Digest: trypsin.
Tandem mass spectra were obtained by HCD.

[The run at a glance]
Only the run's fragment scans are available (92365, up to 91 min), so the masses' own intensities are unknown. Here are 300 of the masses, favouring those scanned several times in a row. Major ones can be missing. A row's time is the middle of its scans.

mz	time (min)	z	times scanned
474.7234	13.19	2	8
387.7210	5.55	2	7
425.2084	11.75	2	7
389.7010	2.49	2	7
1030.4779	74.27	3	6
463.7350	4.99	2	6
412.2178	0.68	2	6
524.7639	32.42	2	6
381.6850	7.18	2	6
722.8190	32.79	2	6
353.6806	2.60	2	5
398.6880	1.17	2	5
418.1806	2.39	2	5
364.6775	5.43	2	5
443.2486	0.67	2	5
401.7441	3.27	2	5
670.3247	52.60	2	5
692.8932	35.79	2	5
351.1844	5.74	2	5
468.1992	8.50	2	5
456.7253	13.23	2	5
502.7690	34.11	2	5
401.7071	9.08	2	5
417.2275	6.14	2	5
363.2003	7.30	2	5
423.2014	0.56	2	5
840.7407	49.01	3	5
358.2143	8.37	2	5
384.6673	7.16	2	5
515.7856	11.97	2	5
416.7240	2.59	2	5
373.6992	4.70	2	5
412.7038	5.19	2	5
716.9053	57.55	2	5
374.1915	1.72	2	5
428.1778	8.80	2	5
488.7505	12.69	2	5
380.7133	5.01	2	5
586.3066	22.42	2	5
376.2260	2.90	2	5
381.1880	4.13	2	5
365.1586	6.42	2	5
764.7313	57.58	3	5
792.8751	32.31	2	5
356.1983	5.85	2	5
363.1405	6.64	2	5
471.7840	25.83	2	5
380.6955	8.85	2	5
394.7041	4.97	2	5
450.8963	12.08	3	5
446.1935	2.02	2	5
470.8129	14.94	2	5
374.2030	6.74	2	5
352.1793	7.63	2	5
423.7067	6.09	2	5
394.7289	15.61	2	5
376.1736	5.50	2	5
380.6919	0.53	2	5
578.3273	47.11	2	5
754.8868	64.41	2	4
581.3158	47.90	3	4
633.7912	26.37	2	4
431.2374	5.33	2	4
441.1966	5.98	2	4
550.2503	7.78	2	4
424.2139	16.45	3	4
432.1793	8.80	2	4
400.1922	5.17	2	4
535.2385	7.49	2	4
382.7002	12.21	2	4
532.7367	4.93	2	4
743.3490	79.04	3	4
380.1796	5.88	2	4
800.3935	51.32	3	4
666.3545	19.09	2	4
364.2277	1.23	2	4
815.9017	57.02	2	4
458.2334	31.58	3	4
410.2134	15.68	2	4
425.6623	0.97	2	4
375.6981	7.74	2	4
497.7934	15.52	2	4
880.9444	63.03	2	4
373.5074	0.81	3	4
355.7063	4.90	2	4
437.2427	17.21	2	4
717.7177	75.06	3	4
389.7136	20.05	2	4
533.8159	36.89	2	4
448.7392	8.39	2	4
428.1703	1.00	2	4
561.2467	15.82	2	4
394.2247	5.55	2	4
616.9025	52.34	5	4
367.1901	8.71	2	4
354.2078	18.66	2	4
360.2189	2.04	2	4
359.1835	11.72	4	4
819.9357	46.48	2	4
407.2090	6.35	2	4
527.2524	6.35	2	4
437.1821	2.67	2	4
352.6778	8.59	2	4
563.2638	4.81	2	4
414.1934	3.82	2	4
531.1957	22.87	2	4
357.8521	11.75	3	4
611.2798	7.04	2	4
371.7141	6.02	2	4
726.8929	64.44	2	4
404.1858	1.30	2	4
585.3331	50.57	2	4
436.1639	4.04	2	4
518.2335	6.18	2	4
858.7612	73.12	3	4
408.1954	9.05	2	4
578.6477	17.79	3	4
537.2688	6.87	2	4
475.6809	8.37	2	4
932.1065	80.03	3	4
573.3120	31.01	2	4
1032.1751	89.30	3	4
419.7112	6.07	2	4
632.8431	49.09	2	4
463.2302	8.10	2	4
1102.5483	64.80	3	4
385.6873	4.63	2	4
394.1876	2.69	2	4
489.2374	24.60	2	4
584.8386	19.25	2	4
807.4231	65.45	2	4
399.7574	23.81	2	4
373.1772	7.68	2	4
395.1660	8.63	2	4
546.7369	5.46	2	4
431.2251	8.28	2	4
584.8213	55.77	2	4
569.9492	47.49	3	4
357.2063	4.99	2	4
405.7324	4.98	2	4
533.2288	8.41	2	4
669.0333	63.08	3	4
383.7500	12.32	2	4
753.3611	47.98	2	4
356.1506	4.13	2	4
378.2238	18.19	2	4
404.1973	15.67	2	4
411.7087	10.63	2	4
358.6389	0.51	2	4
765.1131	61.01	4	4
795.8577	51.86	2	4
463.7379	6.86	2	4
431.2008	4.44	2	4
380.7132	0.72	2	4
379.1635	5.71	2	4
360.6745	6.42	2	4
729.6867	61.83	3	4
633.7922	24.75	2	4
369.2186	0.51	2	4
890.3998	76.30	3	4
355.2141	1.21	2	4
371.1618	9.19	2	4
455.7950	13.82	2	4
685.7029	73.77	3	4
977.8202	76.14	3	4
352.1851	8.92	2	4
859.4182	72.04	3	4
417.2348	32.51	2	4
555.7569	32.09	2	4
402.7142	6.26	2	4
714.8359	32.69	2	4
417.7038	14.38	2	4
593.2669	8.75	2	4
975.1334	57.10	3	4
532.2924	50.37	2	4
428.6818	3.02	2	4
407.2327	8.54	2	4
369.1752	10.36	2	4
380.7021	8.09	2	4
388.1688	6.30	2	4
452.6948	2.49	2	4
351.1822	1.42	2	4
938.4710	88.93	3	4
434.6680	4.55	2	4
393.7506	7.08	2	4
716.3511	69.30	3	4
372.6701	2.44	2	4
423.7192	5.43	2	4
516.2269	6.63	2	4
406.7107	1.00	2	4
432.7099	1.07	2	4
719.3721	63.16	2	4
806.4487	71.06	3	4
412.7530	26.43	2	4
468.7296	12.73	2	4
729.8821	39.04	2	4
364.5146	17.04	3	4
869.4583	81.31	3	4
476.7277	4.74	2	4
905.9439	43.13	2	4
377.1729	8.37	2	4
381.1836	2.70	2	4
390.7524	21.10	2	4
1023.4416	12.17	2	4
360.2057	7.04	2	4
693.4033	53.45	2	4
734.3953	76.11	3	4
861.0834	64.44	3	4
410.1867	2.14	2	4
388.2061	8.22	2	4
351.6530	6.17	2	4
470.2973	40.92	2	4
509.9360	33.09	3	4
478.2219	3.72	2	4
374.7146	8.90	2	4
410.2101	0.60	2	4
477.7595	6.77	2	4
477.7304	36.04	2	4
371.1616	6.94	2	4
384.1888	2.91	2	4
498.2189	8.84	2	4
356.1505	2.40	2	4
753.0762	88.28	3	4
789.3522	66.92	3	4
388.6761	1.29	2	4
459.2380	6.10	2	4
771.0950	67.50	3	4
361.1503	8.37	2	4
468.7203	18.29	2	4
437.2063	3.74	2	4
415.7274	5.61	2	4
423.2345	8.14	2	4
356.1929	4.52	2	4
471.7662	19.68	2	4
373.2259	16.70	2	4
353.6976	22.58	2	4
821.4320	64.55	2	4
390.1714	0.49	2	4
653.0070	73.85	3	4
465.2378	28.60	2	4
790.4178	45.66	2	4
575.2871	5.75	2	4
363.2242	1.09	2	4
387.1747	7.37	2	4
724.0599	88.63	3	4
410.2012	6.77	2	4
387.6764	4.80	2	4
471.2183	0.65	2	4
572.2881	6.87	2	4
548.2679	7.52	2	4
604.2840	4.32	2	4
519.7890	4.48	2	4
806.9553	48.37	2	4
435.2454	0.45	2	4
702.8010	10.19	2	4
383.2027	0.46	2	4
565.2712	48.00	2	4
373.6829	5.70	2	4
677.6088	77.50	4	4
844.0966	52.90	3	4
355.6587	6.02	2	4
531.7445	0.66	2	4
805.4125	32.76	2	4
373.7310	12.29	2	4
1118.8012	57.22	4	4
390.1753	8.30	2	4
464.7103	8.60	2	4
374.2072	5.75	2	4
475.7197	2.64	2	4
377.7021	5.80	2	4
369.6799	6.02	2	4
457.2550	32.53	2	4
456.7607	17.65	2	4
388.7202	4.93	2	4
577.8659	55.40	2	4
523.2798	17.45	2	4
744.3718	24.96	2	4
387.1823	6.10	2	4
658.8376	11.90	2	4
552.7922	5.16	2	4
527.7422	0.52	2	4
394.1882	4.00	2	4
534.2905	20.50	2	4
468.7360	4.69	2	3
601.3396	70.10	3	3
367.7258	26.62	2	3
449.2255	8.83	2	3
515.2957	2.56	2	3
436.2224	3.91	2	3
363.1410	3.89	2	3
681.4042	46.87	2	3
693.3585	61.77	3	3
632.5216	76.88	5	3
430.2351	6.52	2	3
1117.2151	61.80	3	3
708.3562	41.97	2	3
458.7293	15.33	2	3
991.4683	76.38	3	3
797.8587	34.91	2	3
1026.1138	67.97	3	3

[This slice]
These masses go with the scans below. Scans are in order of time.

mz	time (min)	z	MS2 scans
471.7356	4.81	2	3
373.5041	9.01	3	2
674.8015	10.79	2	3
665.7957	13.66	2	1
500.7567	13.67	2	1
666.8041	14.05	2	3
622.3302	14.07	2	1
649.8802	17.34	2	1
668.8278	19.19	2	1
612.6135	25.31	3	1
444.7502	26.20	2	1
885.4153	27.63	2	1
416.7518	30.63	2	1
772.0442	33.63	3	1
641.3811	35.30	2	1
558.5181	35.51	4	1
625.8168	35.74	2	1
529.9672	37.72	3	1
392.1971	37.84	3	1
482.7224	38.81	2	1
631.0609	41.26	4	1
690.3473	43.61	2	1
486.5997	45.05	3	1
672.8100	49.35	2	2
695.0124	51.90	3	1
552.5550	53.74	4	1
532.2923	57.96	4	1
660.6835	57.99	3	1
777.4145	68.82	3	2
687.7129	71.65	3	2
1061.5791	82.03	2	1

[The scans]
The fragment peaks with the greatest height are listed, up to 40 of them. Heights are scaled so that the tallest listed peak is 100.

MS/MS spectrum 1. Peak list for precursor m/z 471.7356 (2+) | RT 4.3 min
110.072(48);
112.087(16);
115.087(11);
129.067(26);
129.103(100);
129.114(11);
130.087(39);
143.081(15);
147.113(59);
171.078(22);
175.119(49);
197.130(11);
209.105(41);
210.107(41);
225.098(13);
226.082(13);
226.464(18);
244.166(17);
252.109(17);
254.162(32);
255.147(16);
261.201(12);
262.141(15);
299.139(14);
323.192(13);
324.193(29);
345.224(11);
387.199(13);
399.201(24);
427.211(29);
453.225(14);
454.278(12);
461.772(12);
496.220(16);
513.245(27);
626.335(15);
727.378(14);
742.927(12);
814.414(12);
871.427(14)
Assignment: AGSTINHDK
Conf.: very high
Matched peaks:
m/z 129.103: y(1)-H2O
m/z 147.113: y(1)
m/z 110.072: imm. H
m/z 130.087: y(1)-NH3
m/z 427.211: y(8)-H2O^2
m/z 513.245: y(4)
m/z 129.067: b(2)
m/z 399.201: y(3)
m/z 496.220: y(4)-NH3
m/z 262.141: y(2)
m/z 626.335: y(5)
m/z 871.427: y(8)
m/z 299.139: b(4)-H2O
m/z 727.378: y(6)
m/z 814.414: y(7)

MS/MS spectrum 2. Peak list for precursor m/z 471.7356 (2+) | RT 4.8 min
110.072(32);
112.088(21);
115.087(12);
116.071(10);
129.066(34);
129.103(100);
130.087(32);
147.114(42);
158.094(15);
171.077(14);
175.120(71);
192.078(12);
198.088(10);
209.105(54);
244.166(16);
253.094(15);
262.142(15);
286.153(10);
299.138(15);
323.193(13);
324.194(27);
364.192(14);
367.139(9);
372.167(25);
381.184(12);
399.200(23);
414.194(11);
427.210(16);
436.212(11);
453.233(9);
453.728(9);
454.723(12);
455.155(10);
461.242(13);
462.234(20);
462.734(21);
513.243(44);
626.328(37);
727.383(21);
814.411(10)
Same precursor as scan 1. The peaks in common include that scan's b(2), y(1), y(2), y(3), y(4), y(5), y(6) and y(7).
Assignment: AGSTINHDK
Conf.: very high
Matched peaks:
m/z 129.103: y(1)-H2O
m/z 513.243: y(4)
m/z 147.114: y(1)
m/z 626.328: y(5)
m/z 129.066: b(2)
m/z 110.072: imm. H
m/z 130.087: y(1)-NH3
m/z 399.200: y(3)
m/z 727.383: y(6)
m/z 462.734: precursor-H2O^2
m/z 427.210: y(8)-H2O^2
m/z 299.138: b(4)-H2O
m/z 262.142: y(2)
m/z 253.094: int HD
m/z 364.192: y(6)^2
m/z 381.184: y(3)-H2O
m/z 436.212: y(8)^2
m/z 814.411: y(7)
m/z 198.088: b(3)-H2O
m/z 367.139: int NHD

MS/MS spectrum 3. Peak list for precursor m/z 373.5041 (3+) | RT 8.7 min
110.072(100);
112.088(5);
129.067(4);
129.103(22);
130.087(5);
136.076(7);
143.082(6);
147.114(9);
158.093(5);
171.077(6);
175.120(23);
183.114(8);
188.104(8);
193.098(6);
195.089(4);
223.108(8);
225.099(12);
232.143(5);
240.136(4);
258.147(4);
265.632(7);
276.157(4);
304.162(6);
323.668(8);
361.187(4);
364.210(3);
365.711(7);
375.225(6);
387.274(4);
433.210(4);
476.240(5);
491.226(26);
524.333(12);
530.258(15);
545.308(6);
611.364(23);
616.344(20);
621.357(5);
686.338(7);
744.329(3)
Assignment: HGYN[Deamidated]REEGR
Conf.: very high
Matched peaks:
m/z 110.072: imm. H
m/z 491.226: y(8)^2
m/z 175.120: y(1)
m/z 323.668: y(5)^2
m/z 136.076: imm. Y
m/z 158.093: y(1)-NH3
m/z 112.088: imm. R-NH3
m/z 232.143: y(2)
m/z 195.089: b(2)
m/z 361.187: y(3)
m/z 744.329: y(6)-NH3

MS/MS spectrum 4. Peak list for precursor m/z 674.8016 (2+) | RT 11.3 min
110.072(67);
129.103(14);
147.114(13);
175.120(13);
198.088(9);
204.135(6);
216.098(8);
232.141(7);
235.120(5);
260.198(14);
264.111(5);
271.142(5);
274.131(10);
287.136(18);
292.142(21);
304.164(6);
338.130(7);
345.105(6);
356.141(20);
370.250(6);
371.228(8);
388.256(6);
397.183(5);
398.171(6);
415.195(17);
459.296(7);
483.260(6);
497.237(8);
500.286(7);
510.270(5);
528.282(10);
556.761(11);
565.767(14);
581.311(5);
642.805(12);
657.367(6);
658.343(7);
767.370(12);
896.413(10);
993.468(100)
Assignment: M[Oxidation]AHPEGEYATAR
Conf.: very high
Matched peaks:
m/z 993.468: y(9)
m/z 110.072: imm. H
m/z 292.142: b(3)-CH4SO
m/z 356.141: b(3)
m/z 565.767: y(10)^2
m/z 175.120: y(1)
m/z 767.370: y(7)
m/z 642.805: precursor-CH4SO^2
m/z 556.761: y(10)-H2O^2
m/z 896.413: y(8)
m/z 497.237: y(9)^2
m/z 338.130: b(3)-H2O
m/z 235.120: int HP
m/z 581.311: y(5)

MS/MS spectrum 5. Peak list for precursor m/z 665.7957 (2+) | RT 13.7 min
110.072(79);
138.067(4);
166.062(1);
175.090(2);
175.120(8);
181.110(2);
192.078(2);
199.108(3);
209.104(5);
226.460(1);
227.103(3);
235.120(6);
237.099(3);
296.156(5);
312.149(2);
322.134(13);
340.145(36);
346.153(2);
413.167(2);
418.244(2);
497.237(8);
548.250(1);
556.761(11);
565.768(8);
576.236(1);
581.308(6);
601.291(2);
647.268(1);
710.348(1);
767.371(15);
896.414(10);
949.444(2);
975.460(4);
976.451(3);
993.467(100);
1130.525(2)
Assignment: none found

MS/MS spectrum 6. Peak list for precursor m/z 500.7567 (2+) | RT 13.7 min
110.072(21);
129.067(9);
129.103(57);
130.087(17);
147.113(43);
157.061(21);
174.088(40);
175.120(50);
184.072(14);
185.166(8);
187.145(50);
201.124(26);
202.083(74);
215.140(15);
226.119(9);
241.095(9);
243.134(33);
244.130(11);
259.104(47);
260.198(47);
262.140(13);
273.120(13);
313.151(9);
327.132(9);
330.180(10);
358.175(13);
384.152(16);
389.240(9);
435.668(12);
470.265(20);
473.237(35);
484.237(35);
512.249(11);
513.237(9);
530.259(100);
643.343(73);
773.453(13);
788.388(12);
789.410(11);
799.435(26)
Assignment: NSGVIGPNDK
Conf.: very high
Matched peaks:
m/z 530.259: y(5)
m/z 202.083: b(2)
m/z 643.343: y(6)
m/z 129.103: y(1)-H2O
m/z 259.104: b(3)
m/z 147.113: y(1)
m/z 174.088: a(2)
m/z 473.237: y(4)
m/z 799.435: y(8)
m/z 130.087: y(1)-NH3
m/z 384.152: int GPND
m/z 184.072: b(2)-H2O
m/z 358.175: b(4)
m/z 262.140: y(2)
m/z 512.249: y(5)-H2O
m/z 244.130: y(2)-H2O
m/z 330.180: a(4)
m/z 241.095: b(3)-H2O
m/z 327.132: int PND
m/z 513.237: y(5)-NH3

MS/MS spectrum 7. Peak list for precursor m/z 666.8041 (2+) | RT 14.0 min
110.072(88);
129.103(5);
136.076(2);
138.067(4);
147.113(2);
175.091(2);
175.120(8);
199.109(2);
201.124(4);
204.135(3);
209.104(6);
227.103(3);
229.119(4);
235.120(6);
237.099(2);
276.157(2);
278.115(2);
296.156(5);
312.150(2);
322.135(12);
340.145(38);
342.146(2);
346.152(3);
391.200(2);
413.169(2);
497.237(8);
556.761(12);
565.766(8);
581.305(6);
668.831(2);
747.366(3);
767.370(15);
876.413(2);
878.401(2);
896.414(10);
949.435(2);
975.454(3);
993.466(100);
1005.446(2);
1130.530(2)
Against scan 4, this peptide measures about 16.00 Da lighter. Recurring here: scan 4's y(1), y(5), y(7), y(8), y(9), y(9)^2 and y(10)^2. Shifted by that mass: scan 4's b(3) to 340.145.
Assignment: MAHPEGEYATAR
Conf.: very high
Matched peaks:
m/z 993.466: y(9)
m/z 110.072: imm. H
m/z 340.145: b(3)
m/z 767.370: y(7)
m/z 556.761: y(10)-H2O^2
m/z 322.135: b(3)-H2O
m/z 896.414: y(8)
m/z 565.766: y(10)^2
m/z 175.120: y(1)
m/z 497.237: y(9)^2
m/z 209.104: int AH
m/z 235.120: int HP
m/z 581.305: y(5)
m/z 975.454: y(9)-H2O
m/z 227.103: int PE
m/z 413.169: int PEGE
m/z 136.076: imm. Y
m/z 175.091: a(2)
m/z 199.109: int PE-CO
m/z 312.150: a(3)
m/z 1130.530: y(10)
m/z 878.401: y(8)-H2O

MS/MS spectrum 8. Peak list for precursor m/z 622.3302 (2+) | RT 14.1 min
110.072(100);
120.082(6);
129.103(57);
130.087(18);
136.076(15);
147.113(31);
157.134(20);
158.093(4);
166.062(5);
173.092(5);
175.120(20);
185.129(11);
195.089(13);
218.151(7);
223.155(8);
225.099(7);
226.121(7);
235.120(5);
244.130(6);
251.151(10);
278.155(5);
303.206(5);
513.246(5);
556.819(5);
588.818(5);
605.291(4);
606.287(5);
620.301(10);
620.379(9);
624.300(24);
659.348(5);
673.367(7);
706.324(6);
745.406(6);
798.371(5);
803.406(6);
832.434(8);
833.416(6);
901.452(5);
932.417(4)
Assignment: KDNEEVTPIAK
Conf.: high
Matched peaks:
m/z 129.103: y(1)-H2O
m/z 147.113: y(1)
m/z 130.087: y(1)-NH3
m/z 226.121: b(2)-H2O
m/z 218.151: y(2)
m/z 244.130: b(2)
m/z 798.371: b(7)-H2O

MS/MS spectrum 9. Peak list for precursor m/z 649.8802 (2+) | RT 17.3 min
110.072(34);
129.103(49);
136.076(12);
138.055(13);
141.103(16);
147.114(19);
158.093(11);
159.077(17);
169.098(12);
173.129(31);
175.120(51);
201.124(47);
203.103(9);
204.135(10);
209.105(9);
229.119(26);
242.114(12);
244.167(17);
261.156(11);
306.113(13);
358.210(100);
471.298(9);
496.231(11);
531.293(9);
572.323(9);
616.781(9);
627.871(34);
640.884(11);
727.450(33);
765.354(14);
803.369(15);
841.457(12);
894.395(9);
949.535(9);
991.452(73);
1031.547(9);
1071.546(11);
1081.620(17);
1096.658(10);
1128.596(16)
Assignment: TVTNRPLAGTIR
Conf.: moderate
Matched peaks:
m/z 175.120: y(1)
m/z 201.124: b(2)
m/z 727.450: y(7)
m/z 173.129: a(2)
m/z 1081.620: y(10)-NH3
m/z 640.884: precursor-H2O^2
m/z 158.093: y(1)-NH3
m/z 572.323: b(5)
Apparently also in the isolation window: VETEGNQAIPGGK (2+, m/z 650.33): y(1) 147.114, y(2) 204.135, b(2) 229.119, y(3) 261.156, y(4) 358.210, y(9) 841.457, y(11) 1071.546

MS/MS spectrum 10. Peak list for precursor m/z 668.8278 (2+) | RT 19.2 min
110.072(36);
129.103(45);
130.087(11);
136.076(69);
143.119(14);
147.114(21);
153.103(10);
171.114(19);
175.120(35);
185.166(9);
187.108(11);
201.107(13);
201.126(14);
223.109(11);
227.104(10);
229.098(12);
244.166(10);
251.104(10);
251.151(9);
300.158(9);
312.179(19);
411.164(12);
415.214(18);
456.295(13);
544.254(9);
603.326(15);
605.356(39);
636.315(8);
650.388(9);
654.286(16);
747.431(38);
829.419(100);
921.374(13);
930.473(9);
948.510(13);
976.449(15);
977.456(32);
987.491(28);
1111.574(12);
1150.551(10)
Assignment: VSYGTPENATAAR
Conf.: very high
Matched peaks:
m/z 829.419: y(8)
m/z 136.076: imm. Y
m/z 175.120: y(1)
m/z 987.491: y(10)
m/z 415.214: y(8)^2
m/z 603.326: y(6)
m/z 187.108: b(2)
m/z 1150.551: y(11)
m/z 930.473: y(9)

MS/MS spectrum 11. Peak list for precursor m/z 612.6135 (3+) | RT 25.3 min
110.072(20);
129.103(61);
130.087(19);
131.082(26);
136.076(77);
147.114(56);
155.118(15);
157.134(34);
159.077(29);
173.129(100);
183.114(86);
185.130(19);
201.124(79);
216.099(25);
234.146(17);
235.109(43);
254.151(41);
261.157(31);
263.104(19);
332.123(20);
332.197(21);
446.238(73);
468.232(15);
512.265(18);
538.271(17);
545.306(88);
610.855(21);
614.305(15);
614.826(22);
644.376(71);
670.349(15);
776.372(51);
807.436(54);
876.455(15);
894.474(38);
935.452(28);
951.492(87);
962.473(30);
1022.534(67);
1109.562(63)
Assignment: HLDATYDSAETQEDIK
Conf.: low
Matched peaks:
m/z 136.076: imm. Y
m/z 129.103: y(1)-H2O
m/z 147.114: y(1)
m/z 110.072: imm. H
m/z 130.087: y(1)-NH3
m/z 538.271: b(5)
m/z 614.305: y(5)-H2O

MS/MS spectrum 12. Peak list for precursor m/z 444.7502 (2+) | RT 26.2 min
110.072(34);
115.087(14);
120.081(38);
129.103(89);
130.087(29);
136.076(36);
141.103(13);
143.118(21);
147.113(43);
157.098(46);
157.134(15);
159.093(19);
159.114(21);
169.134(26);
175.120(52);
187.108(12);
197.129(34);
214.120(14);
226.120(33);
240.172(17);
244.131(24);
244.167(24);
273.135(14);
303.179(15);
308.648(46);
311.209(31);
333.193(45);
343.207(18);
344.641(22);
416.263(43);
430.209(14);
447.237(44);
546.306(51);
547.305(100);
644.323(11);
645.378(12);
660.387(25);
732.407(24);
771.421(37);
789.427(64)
Assignment: VGSVVNWK
Conf.: very high
Matched peaks:
m/z 129.103: a(2)
m/z 789.427: y(7)
m/z 546.306: y(4)
m/z 157.098: b(2)
m/z 333.193: y(2)
m/z 447.237: y(3)
m/z 147.113: y(1)
m/z 771.421: y(7)-H2O
m/z 226.120: b(3)-H2O
m/z 130.087: y(1)-NH3
m/z 732.407: y(6)
m/z 244.131: b(3)
m/z 159.114: int SV-CO
m/z 159.093: imm. W
m/z 430.209: y(3)-NH3
m/z 214.120: int VN
m/z 187.108: int SV
m/z 645.378: y(5)

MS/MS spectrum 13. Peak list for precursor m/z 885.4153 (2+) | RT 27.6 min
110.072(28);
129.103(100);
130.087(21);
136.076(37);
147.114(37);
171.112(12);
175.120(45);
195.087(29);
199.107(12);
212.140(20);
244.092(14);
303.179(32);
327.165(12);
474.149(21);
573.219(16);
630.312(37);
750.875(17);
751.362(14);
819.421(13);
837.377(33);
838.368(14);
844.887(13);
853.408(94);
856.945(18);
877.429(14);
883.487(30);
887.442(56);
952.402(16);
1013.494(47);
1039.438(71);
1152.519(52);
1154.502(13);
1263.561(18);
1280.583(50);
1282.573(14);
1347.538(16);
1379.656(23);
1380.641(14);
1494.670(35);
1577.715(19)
Assignment: TPEDGSGLPNTAPEAGEK
Conf.: high
Matched peaks:
m/z 129.103: y(1)-H2O
m/z 1013.494: y(10)
m/z 147.114: y(1)
m/z 630.312: y(6)
m/z 1494.670: b(16)
m/z 130.087: y(1)-NH3
m/z 199.107: b(2)
m/z 171.112: a(2)

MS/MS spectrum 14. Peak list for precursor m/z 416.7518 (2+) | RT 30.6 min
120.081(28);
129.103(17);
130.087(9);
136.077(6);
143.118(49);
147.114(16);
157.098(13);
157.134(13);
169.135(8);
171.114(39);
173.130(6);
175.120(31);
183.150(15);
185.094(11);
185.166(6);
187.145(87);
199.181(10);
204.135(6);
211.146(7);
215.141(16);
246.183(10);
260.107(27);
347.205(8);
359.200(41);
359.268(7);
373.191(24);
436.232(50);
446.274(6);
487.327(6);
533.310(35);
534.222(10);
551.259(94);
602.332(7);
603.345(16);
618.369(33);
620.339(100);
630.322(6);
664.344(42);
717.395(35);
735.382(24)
Assignment: TLMQIVK
Conf.: very high
Matched peaks:
m/z 187.145: a(2)
m/z 618.369: y(5)
m/z 129.103: y(1)-H2O
m/z 215.141: b(2)
m/z 147.114: y(1)
m/z 246.183: y(2)
m/z 130.087: y(1)-NH3
m/z 359.268: y(3)
m/z 487.327: y(4)

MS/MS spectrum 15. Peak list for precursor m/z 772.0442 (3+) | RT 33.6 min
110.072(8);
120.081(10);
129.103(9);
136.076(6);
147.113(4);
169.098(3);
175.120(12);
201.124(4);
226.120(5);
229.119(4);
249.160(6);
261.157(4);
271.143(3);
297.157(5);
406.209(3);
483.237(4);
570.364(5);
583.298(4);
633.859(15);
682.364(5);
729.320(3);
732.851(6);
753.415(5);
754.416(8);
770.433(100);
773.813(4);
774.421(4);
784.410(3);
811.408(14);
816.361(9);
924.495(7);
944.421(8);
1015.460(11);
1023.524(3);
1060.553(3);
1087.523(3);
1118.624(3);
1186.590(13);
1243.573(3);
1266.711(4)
Assignment: RNPTNVELFDIAQSNSEHSR
Conf.: very high
Matched peaks:
m/z 811.408: b(7)
m/z 1186.590: b(10)
m/z 175.120: y(1)
m/z 1015.460: y(9)
m/z 120.081: imm. F
m/z 816.361: y(7)
m/z 944.421: y(8)
m/z 110.072: imm. H
m/z 924.495: b(8)
m/z 682.364: b(6)
m/z 583.298: b(5)
m/z 1243.573: y(11)
m/z 406.209: b(7)^2

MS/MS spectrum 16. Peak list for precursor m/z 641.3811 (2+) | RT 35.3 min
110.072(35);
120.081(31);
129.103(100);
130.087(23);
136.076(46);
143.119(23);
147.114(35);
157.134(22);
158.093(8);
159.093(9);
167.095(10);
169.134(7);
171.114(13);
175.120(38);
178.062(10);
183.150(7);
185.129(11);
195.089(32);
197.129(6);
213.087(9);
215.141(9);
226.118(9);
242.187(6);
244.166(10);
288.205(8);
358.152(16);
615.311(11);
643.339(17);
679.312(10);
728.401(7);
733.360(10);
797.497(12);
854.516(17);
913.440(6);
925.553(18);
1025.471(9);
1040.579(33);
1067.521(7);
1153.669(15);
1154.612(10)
Assignment: KLDAGPVIALER
Conf.: very high
Matched peaks:
m/z 175.120: y(1)
m/z 1040.579: y(10)
m/z 925.553: y(9)
m/z 854.516: y(8)
m/z 1153.669: y(11)
m/z 797.497: y(7)
m/z 226.118: int AGP
m/z 158.093: y(1)-NH3
m/z 242.187: b(2)

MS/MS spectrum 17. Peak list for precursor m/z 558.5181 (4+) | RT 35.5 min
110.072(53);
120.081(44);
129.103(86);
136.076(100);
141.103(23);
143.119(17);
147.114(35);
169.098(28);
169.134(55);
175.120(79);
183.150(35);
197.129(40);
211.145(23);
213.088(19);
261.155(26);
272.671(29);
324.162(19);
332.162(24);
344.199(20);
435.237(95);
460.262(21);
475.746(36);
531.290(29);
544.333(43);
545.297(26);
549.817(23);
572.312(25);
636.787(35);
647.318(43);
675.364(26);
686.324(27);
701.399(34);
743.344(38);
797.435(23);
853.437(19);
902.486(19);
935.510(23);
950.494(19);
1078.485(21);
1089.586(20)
Assignment: RDESVVDNYHGVNVPDPYR
Conf.: high
Matched peaks:
m/z 136.076: imm. Y
m/z 435.237: y(3)
m/z 175.120: y(1)
m/z 110.072: imm. H
m/z 647.318: y(5)
m/z 743.344: b(13)^2
m/z 636.787: b(11)^2
m/z 686.324: b(12)^2
m/z 1078.485: b(9)
m/z 324.162: y(5)^2
Apparently also in the isolation window: IPPAYVKTFQGPPHGIQVER (4+, m/z 559.31): b(2) 211.145, y(4) 531.290, y(6) 701.399, y(8) 935.510, y(10) 1089.586

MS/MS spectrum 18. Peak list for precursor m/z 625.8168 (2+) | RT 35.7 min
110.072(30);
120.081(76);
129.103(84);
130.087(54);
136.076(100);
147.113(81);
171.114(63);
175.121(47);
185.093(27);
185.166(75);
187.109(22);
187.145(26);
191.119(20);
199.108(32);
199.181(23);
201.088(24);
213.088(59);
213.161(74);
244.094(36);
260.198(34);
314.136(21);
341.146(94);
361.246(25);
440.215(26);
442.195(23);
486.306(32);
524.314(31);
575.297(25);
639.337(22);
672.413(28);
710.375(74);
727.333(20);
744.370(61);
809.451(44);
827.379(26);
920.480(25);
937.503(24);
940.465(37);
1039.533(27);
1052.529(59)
Assignment: TPDQVADYTLK
Conf.: very high
Matched peaks:
m/z 136.076: imm. Y
m/z 341.146: int PDQ
m/z 129.103: y(1)-H2O
m/z 147.113: y(1)
m/z 710.375: y(6)
m/z 171.114: a(2)
m/z 1052.529: y(9)
m/z 213.088: int PD
m/z 130.087: y(1)-NH3
m/z 809.451: y(7)
m/z 244.094: int DQ
m/z 260.198: y(2)
m/z 199.108: b(2)
m/z 524.314: y(4)
m/z 185.093: int PD-CO
m/z 440.215: int PDQV
m/z 575.297: y(10)^2
m/z 920.480: y(8)-NH3
m/z 361.246: y(3)
m/z 937.503: y(8)
m/z 442.195: b(4)
m/z 639.337: y(5)
m/z 314.136: b(3)
m/z 727.333: b(7)

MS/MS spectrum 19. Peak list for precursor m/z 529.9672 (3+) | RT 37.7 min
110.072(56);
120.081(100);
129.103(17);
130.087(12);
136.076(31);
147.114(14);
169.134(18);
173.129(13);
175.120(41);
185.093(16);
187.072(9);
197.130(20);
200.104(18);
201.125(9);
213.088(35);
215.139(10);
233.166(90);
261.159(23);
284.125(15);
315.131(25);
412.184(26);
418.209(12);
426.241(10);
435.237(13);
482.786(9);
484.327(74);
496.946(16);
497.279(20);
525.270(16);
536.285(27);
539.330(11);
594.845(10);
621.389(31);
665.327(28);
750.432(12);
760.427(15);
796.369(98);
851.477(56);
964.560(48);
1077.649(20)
Assignment: VPDAQIITEHPVIR
Conf.: very high
Matched peaks:
m/z 484.327: y(4)
m/z 851.477: y(7)
m/z 110.072: imm. H
m/z 964.560: y(8)
m/z 175.120: y(1)
m/z 621.389: y(5)
m/z 412.184: int PDAQ
m/z 315.131: int DAQ
m/z 197.130: b(2)
m/z 497.279: y(13)^3 13C
m/z 1077.649: y(9)
m/z 169.134: a(2)
m/z 496.946: y(13)^3
m/z 525.270: int PDAQI
m/z 284.125: int PDA
m/z 750.432: y(6)
m/z 539.330: y(9)^2
m/z 426.241: y(7)^2
m/z 594.845: y(10)-NH3^2
m/z 482.786: y(8)^2

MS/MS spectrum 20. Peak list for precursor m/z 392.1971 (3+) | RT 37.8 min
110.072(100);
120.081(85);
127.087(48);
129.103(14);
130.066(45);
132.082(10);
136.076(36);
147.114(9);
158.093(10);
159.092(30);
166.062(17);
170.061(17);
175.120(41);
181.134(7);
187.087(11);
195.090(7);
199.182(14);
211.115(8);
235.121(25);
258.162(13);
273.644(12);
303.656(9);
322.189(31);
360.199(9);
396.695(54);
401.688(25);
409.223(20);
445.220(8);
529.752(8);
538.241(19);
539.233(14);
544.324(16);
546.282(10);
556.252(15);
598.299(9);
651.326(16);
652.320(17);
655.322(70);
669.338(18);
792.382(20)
Assignment: VWPHGFEFR
Conf.: very high
Matched peaks:
m/z 110.072: imm. H
m/z 120.081: imm. F
m/z 655.322: y(5)
m/z 396.695: y(6)^2
m/z 175.120: y(1)
m/z 322.189: y(2)
m/z 159.092: imm. W
m/z 235.121: int PH
m/z 792.382: y(6)
m/z 258.162: a(2)
m/z 158.093: y(1)-NH3
m/z 598.299: y(4)
m/z 445.220: y(7)^2
m/z 529.752: y(8)-NH3^2
m/z 195.090: int HG

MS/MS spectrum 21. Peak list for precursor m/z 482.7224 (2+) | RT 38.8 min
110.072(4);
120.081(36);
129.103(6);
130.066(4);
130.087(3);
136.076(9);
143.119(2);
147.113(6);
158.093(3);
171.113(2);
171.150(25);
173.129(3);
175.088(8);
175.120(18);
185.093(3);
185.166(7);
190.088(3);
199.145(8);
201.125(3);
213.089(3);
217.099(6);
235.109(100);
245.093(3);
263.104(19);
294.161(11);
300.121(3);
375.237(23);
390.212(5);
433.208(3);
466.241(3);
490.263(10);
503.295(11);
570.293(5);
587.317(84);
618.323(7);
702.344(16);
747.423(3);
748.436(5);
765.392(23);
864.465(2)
Assignment: DFDPDSLR
Conf.: very high
Matched peaks:
m/z 235.109: a(2)
m/z 587.317: y(5)
m/z 120.081: imm. F
m/z 375.237: y(3)
m/z 263.104: b(2)
m/z 175.120: y(1)
m/z 702.344: y(6)
m/z 294.161: y(5)^2
m/z 490.263: y(4)
m/z 570.293: y(5)-NH3
m/z 158.093: y(1)-NH3
m/z 185.093: int DP-CO
m/z 201.125: int SL
m/z 173.129: int SL-CO
m/z 245.093: b(2)-H2O
m/z 300.121: int PDS
m/z 213.089: int DP

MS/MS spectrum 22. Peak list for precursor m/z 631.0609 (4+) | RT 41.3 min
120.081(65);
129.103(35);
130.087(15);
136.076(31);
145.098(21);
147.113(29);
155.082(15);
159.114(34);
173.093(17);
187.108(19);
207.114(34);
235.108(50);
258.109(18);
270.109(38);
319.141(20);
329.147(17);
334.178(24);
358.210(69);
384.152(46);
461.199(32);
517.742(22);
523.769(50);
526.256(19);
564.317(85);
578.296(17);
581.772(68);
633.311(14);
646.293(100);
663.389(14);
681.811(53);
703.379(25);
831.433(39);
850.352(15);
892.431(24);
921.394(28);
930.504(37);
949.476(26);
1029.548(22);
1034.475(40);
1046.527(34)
Assignment: SVEMHHEALQEALPGDNVGFNVK
Conf.: very high
Matched peaks:
m/z 646.293: b(11)^2
m/z 564.317: y(5)
m/z 581.772: b(10)^2
m/z 120.081: imm. F
m/z 681.811: b(12)^2
m/z 523.769: y(10)^2
m/z 384.152: int PGDN
m/z 1034.475: b(9)
m/z 270.109: int PGD
m/z 129.103: y(1)-H2O
m/z 1046.527: y(10)
m/z 159.114: a(2)
m/z 461.199: b(8)^2
m/z 147.113: y(1)
m/z 921.394: b(8)
m/z 949.476: y(9)
m/z 517.742: b(9)^2
m/z 319.141: int GFN
m/z 187.108: b(2)
m/z 258.109: int QE
m/z 329.147: int QEA
m/z 130.087: y(1)-NH3
m/z 850.352: b(7)
m/z 155.082: int PG
m/z 663.389: y(6)

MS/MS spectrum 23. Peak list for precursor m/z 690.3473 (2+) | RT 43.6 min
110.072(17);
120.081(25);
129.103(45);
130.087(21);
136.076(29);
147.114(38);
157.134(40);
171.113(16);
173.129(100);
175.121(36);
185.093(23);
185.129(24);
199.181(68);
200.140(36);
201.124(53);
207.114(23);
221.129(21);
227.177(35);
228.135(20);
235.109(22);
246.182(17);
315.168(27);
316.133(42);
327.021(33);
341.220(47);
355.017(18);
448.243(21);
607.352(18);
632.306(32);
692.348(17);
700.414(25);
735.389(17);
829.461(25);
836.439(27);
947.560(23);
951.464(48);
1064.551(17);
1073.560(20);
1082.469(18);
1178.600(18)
Assignment: LITFSADPEMQK
Conf.: high
Matched peaks:
m/z 199.181: a(2)
m/z 129.103: y(1)-H2O
m/z 147.114: y(1)
m/z 227.177: b(2)
m/z 632.306: y(5)
m/z 120.081: imm. F
m/z 130.087: y(1)-NH3

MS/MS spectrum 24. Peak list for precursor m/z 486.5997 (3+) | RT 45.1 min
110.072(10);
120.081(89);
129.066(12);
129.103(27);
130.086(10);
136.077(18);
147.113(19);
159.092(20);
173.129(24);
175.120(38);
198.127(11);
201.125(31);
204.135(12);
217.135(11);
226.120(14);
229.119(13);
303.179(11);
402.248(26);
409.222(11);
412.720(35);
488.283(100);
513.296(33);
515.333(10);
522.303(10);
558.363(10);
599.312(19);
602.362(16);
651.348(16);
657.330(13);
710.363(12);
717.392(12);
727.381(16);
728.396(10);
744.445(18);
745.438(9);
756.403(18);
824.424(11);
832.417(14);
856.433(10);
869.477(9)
Assignment: RLGWIDDSLVQR
Conf.: very high
Matched peaks:
m/z 175.120: y(1)
m/z 513.296: b(4)
m/z 402.248: y(3)
m/z 159.092: imm. W
m/z 602.362: y(5)
m/z 651.348: y(11)^2
m/z 832.417: y(7)
m/z 717.392: y(6)
m/z 303.179: y(2)
m/z 515.333: y(4)
m/z 856.433: b(7)

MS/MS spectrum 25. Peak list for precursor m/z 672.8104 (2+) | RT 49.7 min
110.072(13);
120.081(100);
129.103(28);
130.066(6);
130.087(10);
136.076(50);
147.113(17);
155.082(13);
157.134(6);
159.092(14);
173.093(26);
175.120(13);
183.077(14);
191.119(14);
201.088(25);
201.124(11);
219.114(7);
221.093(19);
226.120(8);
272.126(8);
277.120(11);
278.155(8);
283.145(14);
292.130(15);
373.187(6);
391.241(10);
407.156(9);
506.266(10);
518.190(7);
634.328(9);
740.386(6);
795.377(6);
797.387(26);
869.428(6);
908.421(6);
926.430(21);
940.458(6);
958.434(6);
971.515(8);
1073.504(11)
Assignment: EAAFEYQDLMK
Conf.: very high
Matched peaks:
m/z 120.081: imm. F
m/z 136.076: imm. Y
m/z 129.103: y(1)-H2O
m/z 797.387: y(6)
m/z 173.093: a(2)
m/z 201.088: b(2)
m/z 926.430: y(7)
m/z 147.113: y(1)
m/z 292.130: int YQ
m/z 183.077: b(2)-H2O
m/z 191.119: int AF-CO
m/z 1073.504: y(8)
m/z 277.120: int FE
m/z 130.087: y(1)-NH3
m/z 391.241: y(3)
m/z 506.266: y(4)
m/z 407.156: int YQD
m/z 634.328: y(5)
m/z 272.126: b(3)
m/z 278.155: y(2)
m/z 219.114: int AF
m/z 908.421: y(7)-H2O

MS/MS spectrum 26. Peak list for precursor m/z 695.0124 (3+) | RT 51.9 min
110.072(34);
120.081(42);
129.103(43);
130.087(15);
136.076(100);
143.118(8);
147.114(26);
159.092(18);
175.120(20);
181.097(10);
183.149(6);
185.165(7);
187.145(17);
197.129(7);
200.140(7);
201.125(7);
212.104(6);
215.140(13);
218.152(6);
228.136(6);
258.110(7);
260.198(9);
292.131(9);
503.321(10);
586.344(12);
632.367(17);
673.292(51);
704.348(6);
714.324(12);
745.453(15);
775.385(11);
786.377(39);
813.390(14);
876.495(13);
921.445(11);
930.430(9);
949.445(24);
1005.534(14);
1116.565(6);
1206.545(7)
Assignment: DGHIYQVINLNDDGPGSLR
Conf.: high
Matched peaks:
m/z 136.076: imm. Y
m/z 110.072: imm. H
m/z 175.120: y(1)
m/z 813.390: b(7)
m/z 714.324: b(6)
m/z 930.430: y(9)
m/z 212.104: b(4)^2

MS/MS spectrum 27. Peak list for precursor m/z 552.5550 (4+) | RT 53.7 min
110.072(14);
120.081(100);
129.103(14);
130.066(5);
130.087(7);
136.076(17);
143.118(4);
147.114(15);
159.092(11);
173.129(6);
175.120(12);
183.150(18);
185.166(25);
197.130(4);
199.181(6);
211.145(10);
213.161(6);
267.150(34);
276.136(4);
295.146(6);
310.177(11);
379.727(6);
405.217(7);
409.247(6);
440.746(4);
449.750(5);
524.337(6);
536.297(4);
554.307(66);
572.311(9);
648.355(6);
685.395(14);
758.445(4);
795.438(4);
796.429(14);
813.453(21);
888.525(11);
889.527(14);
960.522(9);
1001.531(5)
Assignment: IPILGSMLHMIGGEPHHVLR
Conf.: high
Matched peaks:
m/z 183.150: a(2)
m/z 110.072: imm. H
m/z 175.120: y(1)
m/z 211.145: b(2)
m/z 524.337: y(4)
m/z 379.727: y(6)^2
m/z 1001.531: y(9)
m/z 758.445: y(6)

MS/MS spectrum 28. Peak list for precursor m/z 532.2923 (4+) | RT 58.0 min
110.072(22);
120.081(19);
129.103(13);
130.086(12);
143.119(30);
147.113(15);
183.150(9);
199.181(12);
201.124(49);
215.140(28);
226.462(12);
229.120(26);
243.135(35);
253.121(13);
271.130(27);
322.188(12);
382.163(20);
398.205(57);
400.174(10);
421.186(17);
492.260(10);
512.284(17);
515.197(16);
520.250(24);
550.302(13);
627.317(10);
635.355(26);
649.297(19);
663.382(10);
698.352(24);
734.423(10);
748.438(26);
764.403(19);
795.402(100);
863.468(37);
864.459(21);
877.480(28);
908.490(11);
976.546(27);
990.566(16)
Assignment: VEIAHIAELIELPADHVEK
Conf.: very high
Matched peaks:
m/z 795.402: y(7)
m/z 398.205: y(7)^2
m/z 201.124: a(2)
m/z 863.468: b(8)
m/z 243.135: int EI
m/z 215.140: int EI-CO
m/z 976.546: b(9)
m/z 229.120: b(2)
m/z 698.352: y(6)
m/z 520.250: int PADHV
m/z 110.072: imm. H
m/z 649.297: int PADHVE
m/z 421.186: int PADH
m/z 512.284: y(4)
m/z 147.113: y(1)
m/z 550.302: b(5)
m/z 129.103: y(1)-H2O
m/z 322.188: int IAH
m/z 130.086: y(1)-NH3
m/z 908.490: y(8)
m/z 627.317: y(5)
m/z 734.423: b(7)
m/z 663.382: b(6)

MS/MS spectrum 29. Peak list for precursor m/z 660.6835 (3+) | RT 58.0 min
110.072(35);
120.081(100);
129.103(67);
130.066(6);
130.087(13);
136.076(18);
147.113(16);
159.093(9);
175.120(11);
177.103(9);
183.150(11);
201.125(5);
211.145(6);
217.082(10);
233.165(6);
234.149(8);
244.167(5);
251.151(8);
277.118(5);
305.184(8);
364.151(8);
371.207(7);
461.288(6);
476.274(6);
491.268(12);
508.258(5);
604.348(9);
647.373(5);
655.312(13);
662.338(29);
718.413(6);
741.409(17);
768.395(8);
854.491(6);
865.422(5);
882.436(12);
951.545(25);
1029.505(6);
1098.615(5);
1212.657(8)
Assignment: KYSEFINFPIHLWASK
Conf.: moderate
Matched peaks:
m/z 120.081: imm. F
m/z 129.103: y(1)-H2O
m/z 110.072: imm. H
m/z 951.545: y(8)
m/z 136.076: imm. Y
m/z 741.409: y(6)
m/z 147.113: y(1)
m/z 655.312: b(5)
m/z 130.087: y(1)-NH3
m/z 491.268: y(4)
m/z 882.436: b(7)
m/z 183.150: int PI-CO
m/z 217.082: int SE
m/z 159.093: imm. W
m/z 604.348: y(5)
m/z 1212.657: y(10)
m/z 305.184: y(3)
m/z 234.149: y(2)
m/z 768.395: b(6)
m/z 364.151: int SEF
m/z 251.151: int IH
m/z 371.207: y(6)^2
m/z 461.288: int PIHL
m/z 476.274: y(8)^2
m/z 1029.505: b(8)
m/z 211.145: int PI
m/z 854.491: y(7)
m/z 647.373: int PIHLW
m/z 1098.615: y(9)
m/z 277.118: int EF

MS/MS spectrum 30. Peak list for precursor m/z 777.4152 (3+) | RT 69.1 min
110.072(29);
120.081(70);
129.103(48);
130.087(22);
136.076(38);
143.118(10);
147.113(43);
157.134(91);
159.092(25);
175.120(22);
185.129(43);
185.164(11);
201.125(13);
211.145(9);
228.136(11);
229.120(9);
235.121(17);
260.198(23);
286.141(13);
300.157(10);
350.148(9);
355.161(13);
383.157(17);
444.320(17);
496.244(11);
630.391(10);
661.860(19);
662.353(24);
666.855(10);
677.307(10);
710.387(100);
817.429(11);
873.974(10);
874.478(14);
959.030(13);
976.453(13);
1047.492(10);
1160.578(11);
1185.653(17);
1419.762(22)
Assignment: ALN[Deamidated]NGLLVDPHDQQAIADALLK
Conf.: low
Next best: ALNN[Deamidated]GLLVDPHDQQAIADALLK (very low)
Matched peaks (best match):
m/z 710.387: y(13)^2
m/z 157.134: a(2)
m/z 129.103: y(1)-H2O
m/z 185.129: b(2)
m/z 147.113: y(1)
m/z 110.072: imm. H
m/z 260.198: y(2)
m/z 130.087: y(1)-NH3
m/z 1419.762: y(13)
m/z 661.860: y(12)^2
m/z 1185.653: y(11)
m/z 444.320: y(4)
m/z 235.121: int PH
m/z 874.478: y(16)^2 13C
m/z 959.030: y(18)^2
m/z 201.125: int LN[Deamidated]-CO
m/z 817.429: y(15)^2
m/z 873.974: y(16)^2
m/z 630.391: y(6)
m/z 677.307: int PHDQQA
m/z 300.157: b(3)
m/z 229.120: int LN[Deamidated]
m/z 350.148: int DPH

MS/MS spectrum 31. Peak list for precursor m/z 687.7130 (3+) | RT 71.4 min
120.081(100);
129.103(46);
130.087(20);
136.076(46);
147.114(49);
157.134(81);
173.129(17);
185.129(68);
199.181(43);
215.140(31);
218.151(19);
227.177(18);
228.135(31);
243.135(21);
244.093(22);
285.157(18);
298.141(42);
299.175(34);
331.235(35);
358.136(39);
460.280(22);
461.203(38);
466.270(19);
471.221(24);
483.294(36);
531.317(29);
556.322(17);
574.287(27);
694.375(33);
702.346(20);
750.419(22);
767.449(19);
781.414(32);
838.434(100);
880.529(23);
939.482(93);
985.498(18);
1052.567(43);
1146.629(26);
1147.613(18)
Assignment: ALLNAIGNLELTGSYAEALK
Conf.: very high
Matched peaks:
m/z 838.434: y(8)
m/z 939.482: y(9)
m/z 157.134: a(2)
m/z 185.129: b(2)
m/z 147.114: y(1)
m/z 129.103: y(1)-H2O
m/z 136.076: imm. Y
m/z 199.181: int LL-CO
m/z 1052.567: y(10)
m/z 483.294: b(5)
m/z 331.235: y(3)
m/z 299.175: int LNA
m/z 694.375: y(6)
m/z 781.414: y(7)
m/z 215.140: int LT
m/z 228.135: int LN
m/z 531.317: y(5)
m/z 880.529: b(9)
m/z 460.280: y(4)
m/z 750.419: b(8)-NH3
m/z 243.135: int LE
m/z 130.087: y(1)-NH3
m/z 767.449: b(8)
m/z 466.270: b(5)-NH3
m/z 285.157: int IGN
m/z 227.177: int LL

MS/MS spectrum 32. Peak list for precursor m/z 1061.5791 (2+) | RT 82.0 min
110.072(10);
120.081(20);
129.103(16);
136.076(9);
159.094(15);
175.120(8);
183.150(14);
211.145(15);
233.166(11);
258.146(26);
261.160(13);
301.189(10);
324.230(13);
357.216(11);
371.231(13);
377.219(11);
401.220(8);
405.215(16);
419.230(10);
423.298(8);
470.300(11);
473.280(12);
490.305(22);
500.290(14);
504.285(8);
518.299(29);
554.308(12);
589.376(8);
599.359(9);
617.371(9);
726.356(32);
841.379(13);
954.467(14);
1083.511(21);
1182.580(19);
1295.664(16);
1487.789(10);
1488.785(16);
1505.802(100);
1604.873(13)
Assignment: LFTGVVPILVELDGDVNGHK
Conf.: very high
Matched peaks:
m/z 1505.802: y(14)
m/z 726.356: y(7)
m/z 518.299: b(5)
m/z 258.146: int TGV
m/z 490.305: a(5)
m/z 1083.511: y(10)
m/z 120.081: imm. F
m/z 1182.580: y(11)
m/z 1488.785: y(14)-NH3
m/z 405.215: int FTGV
m/z 129.103: y(1)-H2O
m/z 1295.664: y(12)
m/z 211.145: int PI
m/z 183.150: int PI-CO
m/z 954.467: y(9)
m/z 500.290: b(5)-H2O
m/z 324.230: int PIL
m/z 841.379: y(8)
m/z 261.160: b(2)
m/z 1604.873: y(15)
m/z 554.308: y(5)
m/z 233.166: a(2)
m/z 357.216: int TGVV
m/z 110.072: imm. H
m/z 1487.789: y(14)-H2O
m/z 419.230: b(4)
m/z 599.359: b(6)-H2O
m/z 617.371: b(6)
m/z 589.376: a(6)
m/z 401.220: b(4)-H2O
m/z 423.298: int VPIL

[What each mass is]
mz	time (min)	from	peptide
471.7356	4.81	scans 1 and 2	AGSTINHDK
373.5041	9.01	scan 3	HGYN[Deamidated]REEGR
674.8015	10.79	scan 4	M[Oxidation]AHPEGEYATAR
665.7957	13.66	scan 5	no label
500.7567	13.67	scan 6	NSGVIGPNDK
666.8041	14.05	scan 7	MAHPEGEYATAR
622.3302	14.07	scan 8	KDNEEVTPIAK
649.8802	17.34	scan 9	TVTNRPLAGTIR (uncertain)
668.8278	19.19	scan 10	VSYGTPENATAAR
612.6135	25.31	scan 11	HLDATYDSAETQEDIK (uncertain)
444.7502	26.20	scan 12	VGSVVNWK
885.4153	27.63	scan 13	TPEDGSGLPNTAPEAGEK
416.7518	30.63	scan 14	TLMQIVK
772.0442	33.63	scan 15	RNPTNVELFDIAQSNSEHSR
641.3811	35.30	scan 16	KLDAGPVIALER
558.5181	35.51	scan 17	RDESVVDNYHGVNVPDPYR
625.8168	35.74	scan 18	TPDQVADYTLK
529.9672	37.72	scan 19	VPDAQIITEHPVIR
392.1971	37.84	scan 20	VWPHGFEFR
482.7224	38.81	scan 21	DFDPDSLR
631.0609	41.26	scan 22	SVEMHHEALQEALPGDNVGFNVK
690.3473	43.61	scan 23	LITFSADPEMQK
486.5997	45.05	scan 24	RLGWIDDSLVQR
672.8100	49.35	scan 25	EAAFEYQDLMK
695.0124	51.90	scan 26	DGHIYQVINLNDDGPGSLR
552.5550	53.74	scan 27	IPILGSMLHMIGGEPHHVLR
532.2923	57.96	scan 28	VEIAHIAELIELPADHVEK
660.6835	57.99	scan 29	KYSEFINFPIHLWASK (uncertain)
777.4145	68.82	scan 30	ALN[Deamidated]NGLLVDPHDQQAIADALLK (uncertain)
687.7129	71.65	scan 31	ALLNAIGNLELTGSYAEALK
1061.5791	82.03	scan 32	LFTGVVPILVELDGDVNGHK